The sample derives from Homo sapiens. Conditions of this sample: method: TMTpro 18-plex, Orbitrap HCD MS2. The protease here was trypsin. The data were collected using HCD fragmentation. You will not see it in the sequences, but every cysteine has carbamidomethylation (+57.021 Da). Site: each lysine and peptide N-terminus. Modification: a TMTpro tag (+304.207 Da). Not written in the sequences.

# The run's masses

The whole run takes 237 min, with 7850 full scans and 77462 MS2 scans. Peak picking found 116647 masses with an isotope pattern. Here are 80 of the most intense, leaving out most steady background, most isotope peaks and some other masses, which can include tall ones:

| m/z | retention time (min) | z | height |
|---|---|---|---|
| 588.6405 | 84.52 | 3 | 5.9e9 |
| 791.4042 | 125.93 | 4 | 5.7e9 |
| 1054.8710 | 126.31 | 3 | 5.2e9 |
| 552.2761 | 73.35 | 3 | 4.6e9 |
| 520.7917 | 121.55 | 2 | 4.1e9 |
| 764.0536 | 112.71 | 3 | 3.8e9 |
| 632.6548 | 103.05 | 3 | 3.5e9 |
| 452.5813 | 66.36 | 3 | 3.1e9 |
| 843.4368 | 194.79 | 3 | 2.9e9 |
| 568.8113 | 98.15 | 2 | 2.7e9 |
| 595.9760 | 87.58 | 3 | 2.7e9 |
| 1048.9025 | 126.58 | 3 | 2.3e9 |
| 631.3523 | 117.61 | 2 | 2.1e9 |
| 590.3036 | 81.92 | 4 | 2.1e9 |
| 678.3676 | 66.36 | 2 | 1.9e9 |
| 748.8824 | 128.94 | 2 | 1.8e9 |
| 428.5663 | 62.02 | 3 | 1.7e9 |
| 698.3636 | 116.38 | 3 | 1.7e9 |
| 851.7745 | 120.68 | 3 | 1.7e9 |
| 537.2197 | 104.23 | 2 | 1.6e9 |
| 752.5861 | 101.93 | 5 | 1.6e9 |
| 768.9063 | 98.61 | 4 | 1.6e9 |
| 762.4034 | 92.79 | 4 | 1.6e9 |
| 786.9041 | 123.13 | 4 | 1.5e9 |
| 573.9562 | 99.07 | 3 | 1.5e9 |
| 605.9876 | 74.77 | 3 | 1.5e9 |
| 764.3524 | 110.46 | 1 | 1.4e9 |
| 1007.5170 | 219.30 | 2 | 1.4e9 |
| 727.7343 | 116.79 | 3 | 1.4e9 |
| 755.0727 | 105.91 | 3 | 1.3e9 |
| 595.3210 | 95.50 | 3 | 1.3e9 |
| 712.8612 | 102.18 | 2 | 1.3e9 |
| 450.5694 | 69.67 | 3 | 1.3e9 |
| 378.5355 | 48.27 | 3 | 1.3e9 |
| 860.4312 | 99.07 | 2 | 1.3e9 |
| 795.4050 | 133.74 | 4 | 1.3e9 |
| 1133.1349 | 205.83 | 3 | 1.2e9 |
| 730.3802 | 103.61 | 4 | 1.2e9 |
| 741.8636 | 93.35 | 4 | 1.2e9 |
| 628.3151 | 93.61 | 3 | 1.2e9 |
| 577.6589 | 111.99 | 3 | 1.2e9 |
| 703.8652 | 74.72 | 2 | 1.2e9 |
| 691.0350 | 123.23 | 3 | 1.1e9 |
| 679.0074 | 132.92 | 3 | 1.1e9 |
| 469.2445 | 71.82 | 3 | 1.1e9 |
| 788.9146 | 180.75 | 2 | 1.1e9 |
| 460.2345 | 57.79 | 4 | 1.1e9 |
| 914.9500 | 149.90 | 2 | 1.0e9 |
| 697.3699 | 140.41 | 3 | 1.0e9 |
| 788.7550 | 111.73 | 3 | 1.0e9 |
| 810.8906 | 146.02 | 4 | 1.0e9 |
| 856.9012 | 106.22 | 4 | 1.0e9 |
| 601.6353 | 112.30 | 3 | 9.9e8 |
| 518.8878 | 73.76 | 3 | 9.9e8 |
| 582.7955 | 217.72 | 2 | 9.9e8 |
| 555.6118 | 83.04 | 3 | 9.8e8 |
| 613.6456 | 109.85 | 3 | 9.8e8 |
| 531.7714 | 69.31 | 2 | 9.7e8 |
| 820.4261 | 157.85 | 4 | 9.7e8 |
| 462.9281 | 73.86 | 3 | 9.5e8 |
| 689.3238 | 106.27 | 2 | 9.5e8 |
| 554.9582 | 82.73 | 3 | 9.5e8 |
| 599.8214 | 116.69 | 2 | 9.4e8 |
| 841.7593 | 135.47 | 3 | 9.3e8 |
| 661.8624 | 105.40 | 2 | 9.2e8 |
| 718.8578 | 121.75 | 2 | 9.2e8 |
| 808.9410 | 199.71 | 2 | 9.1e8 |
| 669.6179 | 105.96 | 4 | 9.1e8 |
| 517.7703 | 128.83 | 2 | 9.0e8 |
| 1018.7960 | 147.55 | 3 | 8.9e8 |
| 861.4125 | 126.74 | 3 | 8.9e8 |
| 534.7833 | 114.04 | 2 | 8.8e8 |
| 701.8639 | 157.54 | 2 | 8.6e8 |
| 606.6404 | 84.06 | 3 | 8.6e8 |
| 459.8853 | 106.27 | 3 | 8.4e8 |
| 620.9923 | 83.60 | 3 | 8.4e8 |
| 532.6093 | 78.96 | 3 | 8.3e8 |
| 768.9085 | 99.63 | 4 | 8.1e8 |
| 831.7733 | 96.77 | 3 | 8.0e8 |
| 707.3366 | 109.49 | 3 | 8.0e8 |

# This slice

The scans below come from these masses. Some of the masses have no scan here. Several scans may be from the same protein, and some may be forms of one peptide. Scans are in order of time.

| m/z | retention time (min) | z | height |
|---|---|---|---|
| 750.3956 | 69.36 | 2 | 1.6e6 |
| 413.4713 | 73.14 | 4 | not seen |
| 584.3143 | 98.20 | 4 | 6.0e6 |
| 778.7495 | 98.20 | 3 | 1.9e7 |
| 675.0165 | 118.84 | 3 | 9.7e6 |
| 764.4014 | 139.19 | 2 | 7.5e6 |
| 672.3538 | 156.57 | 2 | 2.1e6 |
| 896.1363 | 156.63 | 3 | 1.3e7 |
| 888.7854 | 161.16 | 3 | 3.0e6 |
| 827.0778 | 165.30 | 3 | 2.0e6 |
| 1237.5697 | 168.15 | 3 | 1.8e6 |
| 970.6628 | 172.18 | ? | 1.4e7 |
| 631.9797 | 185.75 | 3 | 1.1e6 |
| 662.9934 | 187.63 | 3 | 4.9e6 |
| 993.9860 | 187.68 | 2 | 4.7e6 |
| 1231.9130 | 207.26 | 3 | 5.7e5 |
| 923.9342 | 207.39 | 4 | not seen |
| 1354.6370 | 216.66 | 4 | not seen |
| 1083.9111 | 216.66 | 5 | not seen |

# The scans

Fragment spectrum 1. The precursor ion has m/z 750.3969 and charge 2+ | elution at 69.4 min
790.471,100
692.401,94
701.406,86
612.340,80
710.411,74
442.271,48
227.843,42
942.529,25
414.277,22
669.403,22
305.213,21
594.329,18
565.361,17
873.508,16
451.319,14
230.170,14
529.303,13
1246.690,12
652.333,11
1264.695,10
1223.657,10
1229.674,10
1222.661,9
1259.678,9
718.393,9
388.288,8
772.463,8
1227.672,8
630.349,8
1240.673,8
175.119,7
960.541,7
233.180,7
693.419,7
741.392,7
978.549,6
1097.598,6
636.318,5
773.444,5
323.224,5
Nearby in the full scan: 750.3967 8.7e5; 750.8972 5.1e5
Explained peaks: y1 +K at 451.319, y2 +N at 565.361, y3 +Q at 693.419, y4 +P at 790.471, b1 +H at 442.271, b2 +S at 529.303, y4-H2O at 772.463, y4-NH3 at 773.444, y5-H3PO4 at 873.508, y6-H3PO4 at 960.541, b3-H3PO4 at 612.340, a1 at 414.277, p-H3PO4++ at 701.406, p-H2O++ at 741.392, whole tag at 305.213
Leading candidate: HST(+79.97)PQNK (99%)
From: Deoxynucleotidyltransferase terminal-interacting protein 2 (DNTTIP2, Q5QJE6)

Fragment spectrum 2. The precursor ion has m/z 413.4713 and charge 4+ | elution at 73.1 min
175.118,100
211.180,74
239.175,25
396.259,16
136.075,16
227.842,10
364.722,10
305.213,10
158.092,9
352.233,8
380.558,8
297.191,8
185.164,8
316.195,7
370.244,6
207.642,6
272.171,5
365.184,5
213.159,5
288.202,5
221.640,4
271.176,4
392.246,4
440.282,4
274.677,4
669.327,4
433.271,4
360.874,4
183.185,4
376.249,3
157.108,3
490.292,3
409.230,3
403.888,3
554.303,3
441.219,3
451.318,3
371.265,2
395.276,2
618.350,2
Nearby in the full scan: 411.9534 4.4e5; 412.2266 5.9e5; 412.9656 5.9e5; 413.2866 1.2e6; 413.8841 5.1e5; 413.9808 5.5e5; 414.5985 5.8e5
Explained peaks: y1 +R at 175.118, y3 +HE at 441.219, y4 +L at 554.303, y5 +D at 669.327, b1 +A at 376.249, b2 +G at 433.271, b3 +G at 490.292, b4 +Q at 618.350, y1-H2O at 157.108, y1-NH3 at 158.092, whole tag at 305.213
Leading candidate: AGGQINHDLHER (99%)
From: Midasin (MDN1, Q9NU22)

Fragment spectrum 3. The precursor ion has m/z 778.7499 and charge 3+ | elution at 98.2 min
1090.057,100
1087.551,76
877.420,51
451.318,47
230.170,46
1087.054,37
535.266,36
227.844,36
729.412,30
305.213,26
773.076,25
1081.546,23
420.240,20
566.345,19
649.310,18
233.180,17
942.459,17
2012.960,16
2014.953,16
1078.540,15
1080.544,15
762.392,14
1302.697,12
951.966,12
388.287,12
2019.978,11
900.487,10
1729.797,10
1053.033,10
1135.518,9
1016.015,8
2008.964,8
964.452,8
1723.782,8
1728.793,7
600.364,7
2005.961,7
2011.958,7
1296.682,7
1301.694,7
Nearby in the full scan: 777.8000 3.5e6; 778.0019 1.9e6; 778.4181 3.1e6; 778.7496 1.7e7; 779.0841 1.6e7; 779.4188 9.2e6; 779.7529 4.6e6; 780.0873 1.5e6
Explained peaks: y1 +K at 451.318, y2 +D at 566.345, y5++ +SNK at 600.364, y8++ +SGN at 729.412, y11++ +NLD at 900.487, b1 +D at 420.240, b2 +D at 535.266, b3 +N at 649.310, b4 +L at 762.392, b5 +D at 877.420, b6 +S at 964.452, b8 +GN at 1135.518, b12++ at 942.459, p-NH3+++ at 773.076, whole tag at 305.213
Leading candidate: DDNLDSGNSNKDK (99%)
From: Midasin (MDN1, Q9NU22)

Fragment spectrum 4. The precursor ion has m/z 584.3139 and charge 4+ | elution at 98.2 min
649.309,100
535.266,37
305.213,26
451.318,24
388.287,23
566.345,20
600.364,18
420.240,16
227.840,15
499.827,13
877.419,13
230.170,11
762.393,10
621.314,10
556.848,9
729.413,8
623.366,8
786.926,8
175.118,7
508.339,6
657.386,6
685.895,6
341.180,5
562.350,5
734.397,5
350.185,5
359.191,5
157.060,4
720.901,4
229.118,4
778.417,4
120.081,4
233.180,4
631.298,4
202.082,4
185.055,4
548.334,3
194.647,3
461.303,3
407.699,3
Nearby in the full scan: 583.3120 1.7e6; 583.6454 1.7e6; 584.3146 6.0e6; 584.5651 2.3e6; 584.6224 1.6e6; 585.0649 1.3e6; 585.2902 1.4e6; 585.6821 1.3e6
Same neutral mass as scan 3, at another charge and at about the same time. Shared peaks include that scan's b2, b3, b4, b5, y1, y2, y5++ and y8++.
Explained peaks: y1 +K at 451.318, y2 +D at 566.345, y3++ +K at 499.827, y4++ +N at 556.848, y5++ +S at 600.364, y6++ +N at 657.386, y7++ +G at 685.895, y8++ +S at 729.413, y9++ +D at 786.926, b1 +D at 420.240, b2 +D at 535.266, b3 +N at 649.309, b4 +L at 762.393, b5 +D at 877.419, y2-H2O at 548.334, y8-NH3++ at 720.901, y9-NH3++ at 778.417, b3-H2O at 631.298, a3 at 621.314, a4 at 734.397, int(NS) at 202.082, int(LD) at 229.118, whole tag at 305.213
Leading candidate: DDNLDSGNSNKDK (99%)
From: Midasin (MDN1, Q9NU22)

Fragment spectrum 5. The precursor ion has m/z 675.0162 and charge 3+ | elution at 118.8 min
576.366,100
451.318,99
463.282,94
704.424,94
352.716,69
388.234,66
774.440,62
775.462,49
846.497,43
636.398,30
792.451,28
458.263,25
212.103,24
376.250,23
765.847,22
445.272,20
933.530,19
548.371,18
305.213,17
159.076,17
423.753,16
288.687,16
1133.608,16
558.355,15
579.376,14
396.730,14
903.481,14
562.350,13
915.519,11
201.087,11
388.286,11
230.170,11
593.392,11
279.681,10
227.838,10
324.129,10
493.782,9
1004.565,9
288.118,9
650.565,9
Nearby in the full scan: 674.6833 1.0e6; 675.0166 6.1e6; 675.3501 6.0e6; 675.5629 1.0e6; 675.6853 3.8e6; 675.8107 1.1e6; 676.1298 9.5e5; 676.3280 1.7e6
Explained peaks: y1 +K at 451.318, y2 +Q at 579.376, y3 +G at 636.398, b1 +A at 376.250, b2 +S at 463.282, b3 +I at 576.366, b4 +Q at 704.424, b5 +A at 775.462, b6 +A at 846.497, b7 +S at 933.530, b8 +A at 1004.565, b9 +E at 1133.608, y2-NH3 at 562.350, y5-H3PO4 at 792.451, y5-H3PO4++ at 396.730, b2-H2O at 445.272, b3-H2O at 558.355, b7-H2O at 915.519, a3 at 548.371, int(AS) at 159.076, int(AE) at 201.087, int(SAE) at 288.118, whole tag at 305.213
Leading candidate: ASIQAASAESS(+79.97)GQK (70%); else ASIQAASAES(+79.97)SGQK (25%)
From: Deoxynucleotidyltransferase terminal-interacting protein 2 (DNTTIP2, Q5QJE6)

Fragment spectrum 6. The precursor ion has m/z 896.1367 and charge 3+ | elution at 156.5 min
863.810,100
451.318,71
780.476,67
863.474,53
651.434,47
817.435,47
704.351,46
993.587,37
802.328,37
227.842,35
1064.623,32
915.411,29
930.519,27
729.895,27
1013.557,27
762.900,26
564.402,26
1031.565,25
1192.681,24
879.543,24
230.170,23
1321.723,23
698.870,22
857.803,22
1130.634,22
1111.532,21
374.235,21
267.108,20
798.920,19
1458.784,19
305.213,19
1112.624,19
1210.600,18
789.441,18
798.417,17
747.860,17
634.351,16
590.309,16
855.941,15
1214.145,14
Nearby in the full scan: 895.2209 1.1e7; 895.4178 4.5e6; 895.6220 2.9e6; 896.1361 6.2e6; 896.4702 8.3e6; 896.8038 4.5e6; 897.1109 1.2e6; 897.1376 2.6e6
Explained peaks: y1 +K at 451.318, y2 +L at 564.402, y3 +S at 651.434, y4 +E at 780.476, y5 +V at 879.543, y6 +N at 993.587, y7 +A at 1064.623, y8 +Q at 1192.681, y9 +E at 1321.723, y10 +H at 1458.784, y10++ at 729.895, b4 at 802.328, b5 +I at 915.411, b10++ at 747.860, b3-H3PO4 at 590.309, b4-H3PO4 at 704.351, b5-H3PO4 at 817.435, b6-H3PO4 at 930.519, b7-H3PO4 at 1031.565, b7-H2O at 1111.532, b8-H3PO4 at 1130.634, b8-H2O at 1210.600, b9-H3PO4++ at 634.351, b10-H3PO4++ at 698.870, b11-H3PO4++ at 762.900, b12-H3PO4++ at 798.417, p-H3PO4+++ at 863.474, int(HE) at 267.108, whole tag at 305.213, b12-H3PO4++ isotope at 798.920, p-H3PO4+++ isotope at 863.810
Leading candidate: S(+79.97)SENILTVHEQANVESLK (90%); else SS(+79.97)ENILTVHEQANVESLK (5%)
From: Deoxynucleotidyltransferase terminal-interacting protein 2 (DNTTIP2, Q5QJE6)

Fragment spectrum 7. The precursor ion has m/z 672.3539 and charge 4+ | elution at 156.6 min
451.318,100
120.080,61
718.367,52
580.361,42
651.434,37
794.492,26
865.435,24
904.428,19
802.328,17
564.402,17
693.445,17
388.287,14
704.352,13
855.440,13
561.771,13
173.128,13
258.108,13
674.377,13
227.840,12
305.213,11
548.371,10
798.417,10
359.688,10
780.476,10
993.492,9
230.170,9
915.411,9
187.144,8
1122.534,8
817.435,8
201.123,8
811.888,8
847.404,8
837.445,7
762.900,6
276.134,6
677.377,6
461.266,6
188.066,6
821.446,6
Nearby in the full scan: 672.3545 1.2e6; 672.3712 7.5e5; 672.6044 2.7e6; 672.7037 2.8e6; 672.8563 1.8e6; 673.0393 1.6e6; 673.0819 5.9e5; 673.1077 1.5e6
Same neutral mass as scan 6, at another charge and at about the same time. A modification may sit on another residue here, which would move the fragments between the two sites. The peaks in common include that scan's b4, b5, y1, y2, y3 and y4.
Explained peaks: y1 +K at 451.318, y2 +L at 564.402, y3 +S at 651.434, y4 +E at 780.476, b4 at 802.328, b5 +I at 915.411, b11++ at 811.888, b12++ +A at 847.404, b13++ +N at 904.428, y12-NH3++ at 821.446, b2-H3PO4 at 461.266, b4-H3PO4 at 704.352, b5-H3PO4 at 817.435, b11-H3PO4++ at 762.900, b12-H3PO4++ at 798.417, b13-H3PO4++ at 855.440, int(TV-CO) at 173.128, int(TV) at 201.123, int(EQ) at 258.108, whole tag at 305.213
Leading candidate: SS(+79.97)ENILTVHEQANVESLK (70%); else S(+79.97)SENILTVHEQANVESLK (25%)
From: Deoxynucleotidyltransferase terminal-interacting protein 2 (DNTTIP2, Q5QJE6)

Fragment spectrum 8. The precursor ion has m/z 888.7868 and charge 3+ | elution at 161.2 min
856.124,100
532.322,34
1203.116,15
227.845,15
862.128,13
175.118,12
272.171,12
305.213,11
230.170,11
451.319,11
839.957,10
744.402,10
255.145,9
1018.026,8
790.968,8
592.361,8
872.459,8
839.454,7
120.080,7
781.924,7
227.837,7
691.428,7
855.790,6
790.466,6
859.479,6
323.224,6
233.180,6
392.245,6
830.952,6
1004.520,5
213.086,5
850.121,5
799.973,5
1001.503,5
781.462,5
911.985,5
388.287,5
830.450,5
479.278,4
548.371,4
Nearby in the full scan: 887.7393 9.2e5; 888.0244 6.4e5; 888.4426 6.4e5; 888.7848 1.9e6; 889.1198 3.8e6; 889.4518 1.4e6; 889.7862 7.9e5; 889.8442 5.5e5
Explained peaks: y1 +R at 175.118, y2 +P at 272.171, y4 +FL at 532.322, y6 +PD at 744.402, y7 +Q at 872.459, y8 +E at 1001.503, y10++ +KE at 781.924, b1 +S at 392.245, b2 +S at 479.278, b3 +L at 592.361, b4 +V at 691.428, y2-NH3 at 255.145, b7-H3PO4 at 1004.520, b11-H3PO4++ at 911.985, b13-H3PO4++ at 1018.026, p-H3PO4+++ at 856.124, int(PD) at 213.086, Imm-F at 120.080, whole tag at 305.213
Leading candidate: SSLVES(+79.97)DKEEQPDFLPR (99%)
From: Midasin (MDN1, Q9NU22)

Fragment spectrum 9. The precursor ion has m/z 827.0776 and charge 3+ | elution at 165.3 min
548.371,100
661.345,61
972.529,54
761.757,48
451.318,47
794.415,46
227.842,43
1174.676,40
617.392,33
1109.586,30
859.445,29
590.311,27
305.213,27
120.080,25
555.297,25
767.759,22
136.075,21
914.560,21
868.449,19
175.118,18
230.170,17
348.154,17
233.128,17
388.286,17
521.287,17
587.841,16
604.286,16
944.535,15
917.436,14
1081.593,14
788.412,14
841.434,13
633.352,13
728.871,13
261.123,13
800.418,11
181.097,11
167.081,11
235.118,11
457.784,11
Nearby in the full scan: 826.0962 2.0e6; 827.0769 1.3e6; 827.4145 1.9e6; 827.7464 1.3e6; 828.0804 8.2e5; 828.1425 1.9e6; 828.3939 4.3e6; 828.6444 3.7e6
Explained peaks: y1 +K at 451.318, y2 +P at 548.371, b2 +SE at 521.287, b8++ at 604.286, y3-H3PO4 at 617.392, y6-H3PO4 at 914.560, y6-H3PO4++ at 457.784, y8-H3PO4 at 1174.676, y8-H3PO4++ at 587.841, b3-H3PO4 at 590.311, b4-H3PO4 at 661.345, b6-H3PO4 at 859.445, b7-H3PO4 at 972.529, b8-H3PO4 at 1109.586, b8-H3PO4++ at 555.297, b11-H3PO4++ at 728.871, b14-H3PO4++ at 917.436, p-H3PO4+++ at 794.415, int(PY-CO) at 233.128, int(HP) at 235.118, int(PY) at 261.123, int(PYS) at 348.154, Imm-Y at 136.075, whole tag at 305.213
Leading candidate: SES(+79.97)APTLHPYSPLS(+79.97)PK (90%); else SESAPT(+79.97)LHPYSPLS(+79.97)PK (5%)
From: RelA-associated inhibitor (PPP1R13L, Q8WUF5)

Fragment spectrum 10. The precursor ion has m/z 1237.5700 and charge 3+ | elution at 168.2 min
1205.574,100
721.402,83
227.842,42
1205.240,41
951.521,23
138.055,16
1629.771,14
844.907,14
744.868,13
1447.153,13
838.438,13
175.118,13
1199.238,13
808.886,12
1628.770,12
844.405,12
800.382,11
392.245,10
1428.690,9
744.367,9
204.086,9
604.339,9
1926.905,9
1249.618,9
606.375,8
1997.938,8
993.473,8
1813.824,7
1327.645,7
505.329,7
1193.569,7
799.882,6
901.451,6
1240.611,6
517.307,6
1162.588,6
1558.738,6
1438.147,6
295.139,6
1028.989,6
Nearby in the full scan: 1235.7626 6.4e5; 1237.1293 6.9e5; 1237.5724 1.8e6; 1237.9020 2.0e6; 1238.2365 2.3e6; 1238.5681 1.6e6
Explained peaks: y1 +R at 175.118, y5 at 517.307, y6 +S at 604.339, y8 +SF at 838.438, y9 +I at 951.521, y12 +SSD at 1240.611, y13 +S at 1327.645, y14 +T at 1428.690, y16 +AE at 1628.770, b1 +S at 392.245, b2 +L at 505.329, b3 +T at 606.375, b4 +D at 721.402, b8 at 1162.588, b9 +S at 1249.618, b11++ +HT at 744.367, b12++ +E at 808.886, b13++ +A at 844.405, b12-H2O++ at 799.882, b11++ isotope at 744.868, b12-H2O++ isotope at 800.382, b13++ isotope at 844.907, y16 isotope at 1629.771
Leading candidate: SLTDPSQESHTEAIS(+79.97)DAETSSSDISFSGIATR (98%)
From: Deoxynucleotidyltransferase terminal-interacting protein 2 (DNTTIP2, Q5QJE6)

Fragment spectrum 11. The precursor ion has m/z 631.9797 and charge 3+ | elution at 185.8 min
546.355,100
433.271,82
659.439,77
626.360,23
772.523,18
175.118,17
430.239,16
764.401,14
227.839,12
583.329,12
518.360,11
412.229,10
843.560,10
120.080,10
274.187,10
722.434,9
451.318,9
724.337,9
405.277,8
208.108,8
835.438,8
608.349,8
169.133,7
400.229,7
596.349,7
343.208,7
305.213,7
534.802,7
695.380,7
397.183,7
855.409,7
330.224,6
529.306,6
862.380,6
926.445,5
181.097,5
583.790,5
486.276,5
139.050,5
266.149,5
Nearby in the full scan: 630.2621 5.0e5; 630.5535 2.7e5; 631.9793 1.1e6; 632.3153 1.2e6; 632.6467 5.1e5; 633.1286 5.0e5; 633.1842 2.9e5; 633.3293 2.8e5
Explained peaks: y1 +R at 175.118, y2 +V at 274.187, y6 at 724.337, b1 +Q at 433.271, b2 +I at 546.355, b3 +L at 659.439, b4 +I at 772.523, b5 +A at 843.560, y3-H3PO4 at 343.208, y4-H3PO4 at 430.239, y5-H3PO4 at 529.306, y6-H3PO4 at 626.360, y7-H3PO4++ at 397.183, a1 at 405.277, a2 at 518.360, whole tag at 305.213
Leading candidate: QILIACS(+79.97)PVSS(+79.97)VR (90%); else QILIACS(+79.97)PVS(+79.97)SVR (5%)
From: Deoxynucleotidyltransferase terminal-interacting protein 2 (DNTTIP2, Q5QJE6)

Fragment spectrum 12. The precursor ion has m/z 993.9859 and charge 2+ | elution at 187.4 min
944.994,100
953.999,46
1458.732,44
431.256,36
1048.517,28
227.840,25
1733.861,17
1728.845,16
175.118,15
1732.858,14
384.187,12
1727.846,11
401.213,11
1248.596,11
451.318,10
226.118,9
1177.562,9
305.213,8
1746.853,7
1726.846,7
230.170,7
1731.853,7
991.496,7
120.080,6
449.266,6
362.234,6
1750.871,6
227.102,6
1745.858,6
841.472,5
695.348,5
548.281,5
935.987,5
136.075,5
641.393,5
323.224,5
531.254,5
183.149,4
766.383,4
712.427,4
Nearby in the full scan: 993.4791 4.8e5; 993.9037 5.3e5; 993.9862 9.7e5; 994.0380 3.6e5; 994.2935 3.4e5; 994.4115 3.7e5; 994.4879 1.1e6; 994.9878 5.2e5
Explained peaks: y1 +R at 175.118, y3 +PE at 401.213, y4 +F at 548.281, y5 +F at 695.348, y6 +A at 766.383, y8 +PQ at 991.496, y9 +G at 1048.517, y10 +E at 1177.562, y11 +A at 1248.596, y13 +PL at 1458.732, b1 +G at 362.234, y3-NH3 at 384.187, y4-NH3 at 531.254, b2-H3PO4 at 431.256, b4-H3PO4 at 641.393, b5-H3PO4 at 712.427, b6-H3PO4 at 841.472, p-H3PO4++ at 944.994, int(PQ) at 226.118, int(PE) at 227.102, Imm-F at 120.080, whole tag at 305.213
Leading candidate: GS(+79.97)PLAEGPQAFFPER (99%)
From: RelA-associated inhibitor (PPP1R13L, Q8WUF5)

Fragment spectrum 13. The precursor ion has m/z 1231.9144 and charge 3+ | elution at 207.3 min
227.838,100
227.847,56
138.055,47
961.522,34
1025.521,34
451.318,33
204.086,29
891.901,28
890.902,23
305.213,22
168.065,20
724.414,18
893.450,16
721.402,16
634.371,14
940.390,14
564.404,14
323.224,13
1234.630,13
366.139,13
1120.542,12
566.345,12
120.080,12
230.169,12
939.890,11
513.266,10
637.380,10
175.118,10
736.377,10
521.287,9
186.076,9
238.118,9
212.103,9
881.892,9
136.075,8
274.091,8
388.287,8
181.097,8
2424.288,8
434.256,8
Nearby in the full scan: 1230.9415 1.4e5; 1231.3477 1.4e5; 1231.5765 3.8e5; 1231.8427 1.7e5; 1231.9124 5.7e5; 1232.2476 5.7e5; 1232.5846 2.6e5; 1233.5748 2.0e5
Explained peaks: y1 +K at 451.318, y2 +D at 566.345, y3 +A at 637.380, y4 +S at 724.414, y7 +PGM(+15.99) at 1025.521, y7++ at 513.266, b1 +E at 434.256, b2 +S at 521.287, b3 +L at 634.371, b4 +S at 721.402, b6 +GD at 893.450, y7-CH4SO at 961.522, b9-H3PO4 at 1120.542, Imm-F at 120.080, whole tag at 305.213
Leading candidate: ESLSGDTGS(+79.97)LSCDNALFVIDTTPGM(+15.99)SADK at M+1 (35%); else ESLSGDT(+79.97)GSLSCDNALFVIDTTPGM(+15.99)SADK at M+1 (30%); else ESLSGDTGSLS(+79.97)CDNALFVIDTTPGM(+15.99)SADK at M+1 (20%)
From: Deoxynucleotidyltransferase terminal-interacting protein 2 (DNTTIP2, Q5QJE6)

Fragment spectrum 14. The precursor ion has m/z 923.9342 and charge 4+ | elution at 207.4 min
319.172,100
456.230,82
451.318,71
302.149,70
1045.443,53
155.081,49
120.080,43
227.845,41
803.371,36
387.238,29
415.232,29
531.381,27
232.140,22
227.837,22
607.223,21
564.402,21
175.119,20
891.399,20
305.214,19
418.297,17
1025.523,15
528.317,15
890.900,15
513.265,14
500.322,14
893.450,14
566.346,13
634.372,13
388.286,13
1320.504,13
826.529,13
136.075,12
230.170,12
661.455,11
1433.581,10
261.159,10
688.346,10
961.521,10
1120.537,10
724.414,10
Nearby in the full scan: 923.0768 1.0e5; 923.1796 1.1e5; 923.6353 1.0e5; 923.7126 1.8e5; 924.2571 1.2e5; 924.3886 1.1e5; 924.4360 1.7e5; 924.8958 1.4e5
Explained peaks: y1 +K at 451.318, y2 +D at 566.346, y4 +SA at 724.414, y7 +PGM(+15.99) at 1025.523, y7++ at 513.265, b3 +ESL at 634.372, b6 +SGD at 893.450, y6-NH3++ at 456.230, y7-CH4SO at 961.521, b9-H3PO4 at 1120.537, Imm-F at 120.080, whole tag at 305.214
Leading candidate: ESLSGDT(+79.97)GSLSCDNALFVIDTTPGM(+15.99)SADK (35%); else ESLSGDTGS(+79.97)LSCDNALFVIDTTPGM(+15.99)SADK (30%); else ESLSGDTGSLS(+79.97)CDNALFVIDTTPGM(+15.99)SADK (15%)
From: Deoxynucleotidyltransferase terminal-interacting protein 2 (DNTTIP2, Q5QJE6), if the peptide is right

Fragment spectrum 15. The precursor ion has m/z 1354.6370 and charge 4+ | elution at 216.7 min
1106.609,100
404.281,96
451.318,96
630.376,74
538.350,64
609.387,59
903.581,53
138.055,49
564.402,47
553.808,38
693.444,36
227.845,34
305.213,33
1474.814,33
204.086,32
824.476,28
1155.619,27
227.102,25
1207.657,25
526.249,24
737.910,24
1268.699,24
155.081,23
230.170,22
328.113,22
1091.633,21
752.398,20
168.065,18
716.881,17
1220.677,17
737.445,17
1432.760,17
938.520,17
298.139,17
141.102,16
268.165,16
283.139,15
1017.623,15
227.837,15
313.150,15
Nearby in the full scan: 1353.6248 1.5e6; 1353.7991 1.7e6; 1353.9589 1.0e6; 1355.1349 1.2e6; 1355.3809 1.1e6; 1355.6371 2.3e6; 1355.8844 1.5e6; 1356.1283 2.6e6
Explained peaks: y1 +K at 451.318, y2 +I at 564.402, y3 +E at 693.444, y5 +PL at 903.581, y6 +N at 1017.623, b1 +V at 404.281, b3 +PE at 630.376, b8 at 1155.619, b9 +L at 1268.699, int(PEA) at 298.139, int(PDD) at 328.113, int(PEALD) at 526.249, whole tag at 305.213
Leading candidate: VPEPEALDLPDDLNLDS(+79.97)EDKNGGEDTDNEEGEEENPLEIK (40%); else VPEPEALDLPDDLNLDSEDKNGGEDT(+79.97)DNEEGEEENPLEIK (20%)
From: Midasin (MDN1, Q9NU22), if the peptide is right

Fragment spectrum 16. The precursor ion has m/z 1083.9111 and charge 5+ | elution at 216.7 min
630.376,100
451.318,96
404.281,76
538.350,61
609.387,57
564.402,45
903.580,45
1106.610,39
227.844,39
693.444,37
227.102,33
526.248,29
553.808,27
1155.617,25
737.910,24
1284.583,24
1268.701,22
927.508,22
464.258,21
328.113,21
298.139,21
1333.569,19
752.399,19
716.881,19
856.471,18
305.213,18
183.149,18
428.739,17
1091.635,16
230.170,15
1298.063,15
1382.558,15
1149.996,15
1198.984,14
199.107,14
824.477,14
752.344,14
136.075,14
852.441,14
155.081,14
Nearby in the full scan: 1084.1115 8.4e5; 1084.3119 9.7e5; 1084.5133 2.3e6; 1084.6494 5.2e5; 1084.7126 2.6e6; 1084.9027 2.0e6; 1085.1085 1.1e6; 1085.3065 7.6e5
Explained peaks: y1 +K at 451.318, y2 +I at 564.402, y3 +E at 693.444, y5 +PL at 903.580, b1 +V at 404.281, b3 +PE at 630.376, b5 +PE at 856.471, b6 +A at 927.508, b8 +LD at 1155.617, b9 +L at 1268.701, int(PE-CO) at 199.107, int(PE) at 227.102, int(PEA) at 298.139, int(PDD) at 328.113, int(PEALD) at 526.248, whole tag at 305.213
Leading candidate: VPEPEALDLPDDLNLDS(+79.97)EDKNGGEDTDNEEGEEENPLEIK (60%); else VPEPEALDLPDDLNLDSEDKNGGEDT(+79.97)DNEEGEEENPLEIK (30%)
From: Midasin (MDN1, Q9NU22)

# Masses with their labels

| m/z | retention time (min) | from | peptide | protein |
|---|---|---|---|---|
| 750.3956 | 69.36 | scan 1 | HST(+79.97)PQNK | DNTTIP2 |
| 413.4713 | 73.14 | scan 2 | AGGQINHDLHER | MDN1 |
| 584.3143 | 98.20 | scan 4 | DDNLDSGNSNKDK | MDN1 |
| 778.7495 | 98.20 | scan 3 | DDNLDSGNSNKDK | MDN1 |
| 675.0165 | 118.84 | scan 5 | ASIQAASAESS(+79.97)GQK (site uncertain) | DNTTIP2 |
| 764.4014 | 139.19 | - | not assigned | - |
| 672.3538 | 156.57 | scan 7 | SS(+79.97)ENILTVHEQANVESLK (site uncertain) | DNTTIP2 |
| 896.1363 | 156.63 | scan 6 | S(+79.97)SENILTVHEQANVESLK (site uncertain) | DNTTIP2 |
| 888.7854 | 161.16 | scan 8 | SSLVES(+79.97)DKEEQPDFLPR | MDN1 |
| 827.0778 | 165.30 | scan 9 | SES(+79.97)APTLHPYSPLS(+79.97)PK (site uncertain) | PPP1R13L |
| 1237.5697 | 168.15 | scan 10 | SLTDPSQESHTEAIS(+79.97)DAETSSSDISFSGIATR | DNTTIP2 |
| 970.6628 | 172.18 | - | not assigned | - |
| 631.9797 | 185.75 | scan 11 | QILIACS(+79.97)PVSS(+79.97)VR (site uncertain) | DNTTIP2 |
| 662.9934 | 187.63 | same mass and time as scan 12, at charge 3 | GS(+79.97)PLAEGPQAFFPER | PPP1R13L |
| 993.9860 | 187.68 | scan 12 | GS(+79.97)PLAEGPQAFFPER | PPP1R13L |
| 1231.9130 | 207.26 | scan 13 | ESLSGDTGS(+79.97)LSCDNALFVIDTTPGM(+15.99)SADK at M+1 (site uncertain) | DNTTIP2 |
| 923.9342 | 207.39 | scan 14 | ESLSGDT(+79.97)GSLSCDNALFVIDTTPGM(+15.99)SADK (only a guess) | DNTTIP2, if the peptide is right |
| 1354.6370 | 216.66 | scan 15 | VPEPEALDLPDDLNLDS(+79.97)EDKNGGEDTDNEEGEEENPLEIK (only a guess) | MDN1, if the peptide is right |
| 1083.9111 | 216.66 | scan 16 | VPEPEALDLPDDLNLDS(+79.97)EDKNGGEDTDNEEGEEENPLEIK (site uncertain) | MDN1 |

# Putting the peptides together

- Scans 1, 5, 6, 7, 10, 11 and 13: 6 peptides of Deoxynucleotidyltransferase terminal-interacting protein 2 (DNTTIP2, Q5QJE6). These scans cover residues 11-24, 111-123, 170-201, 273-290, 339-345 and 473-501 of its 756 residues. Scan 14 may belong here too.
- Scans 2, 3, 4, 8 and 16: 4 peptides of Midasin (MDN1, Q9NU22). These scans cover residues 82-93, 3987-4003, 4813-4825 and 4873-4912 of its 5596 residues. Scan 15 may belong here too.
- Scans 9 and 12: 2 peptides of RelA-associated inhibitor (PPP1R13L, Q8WUF5). These scans cover residues 100-115 and 186-200 of its 828 residues.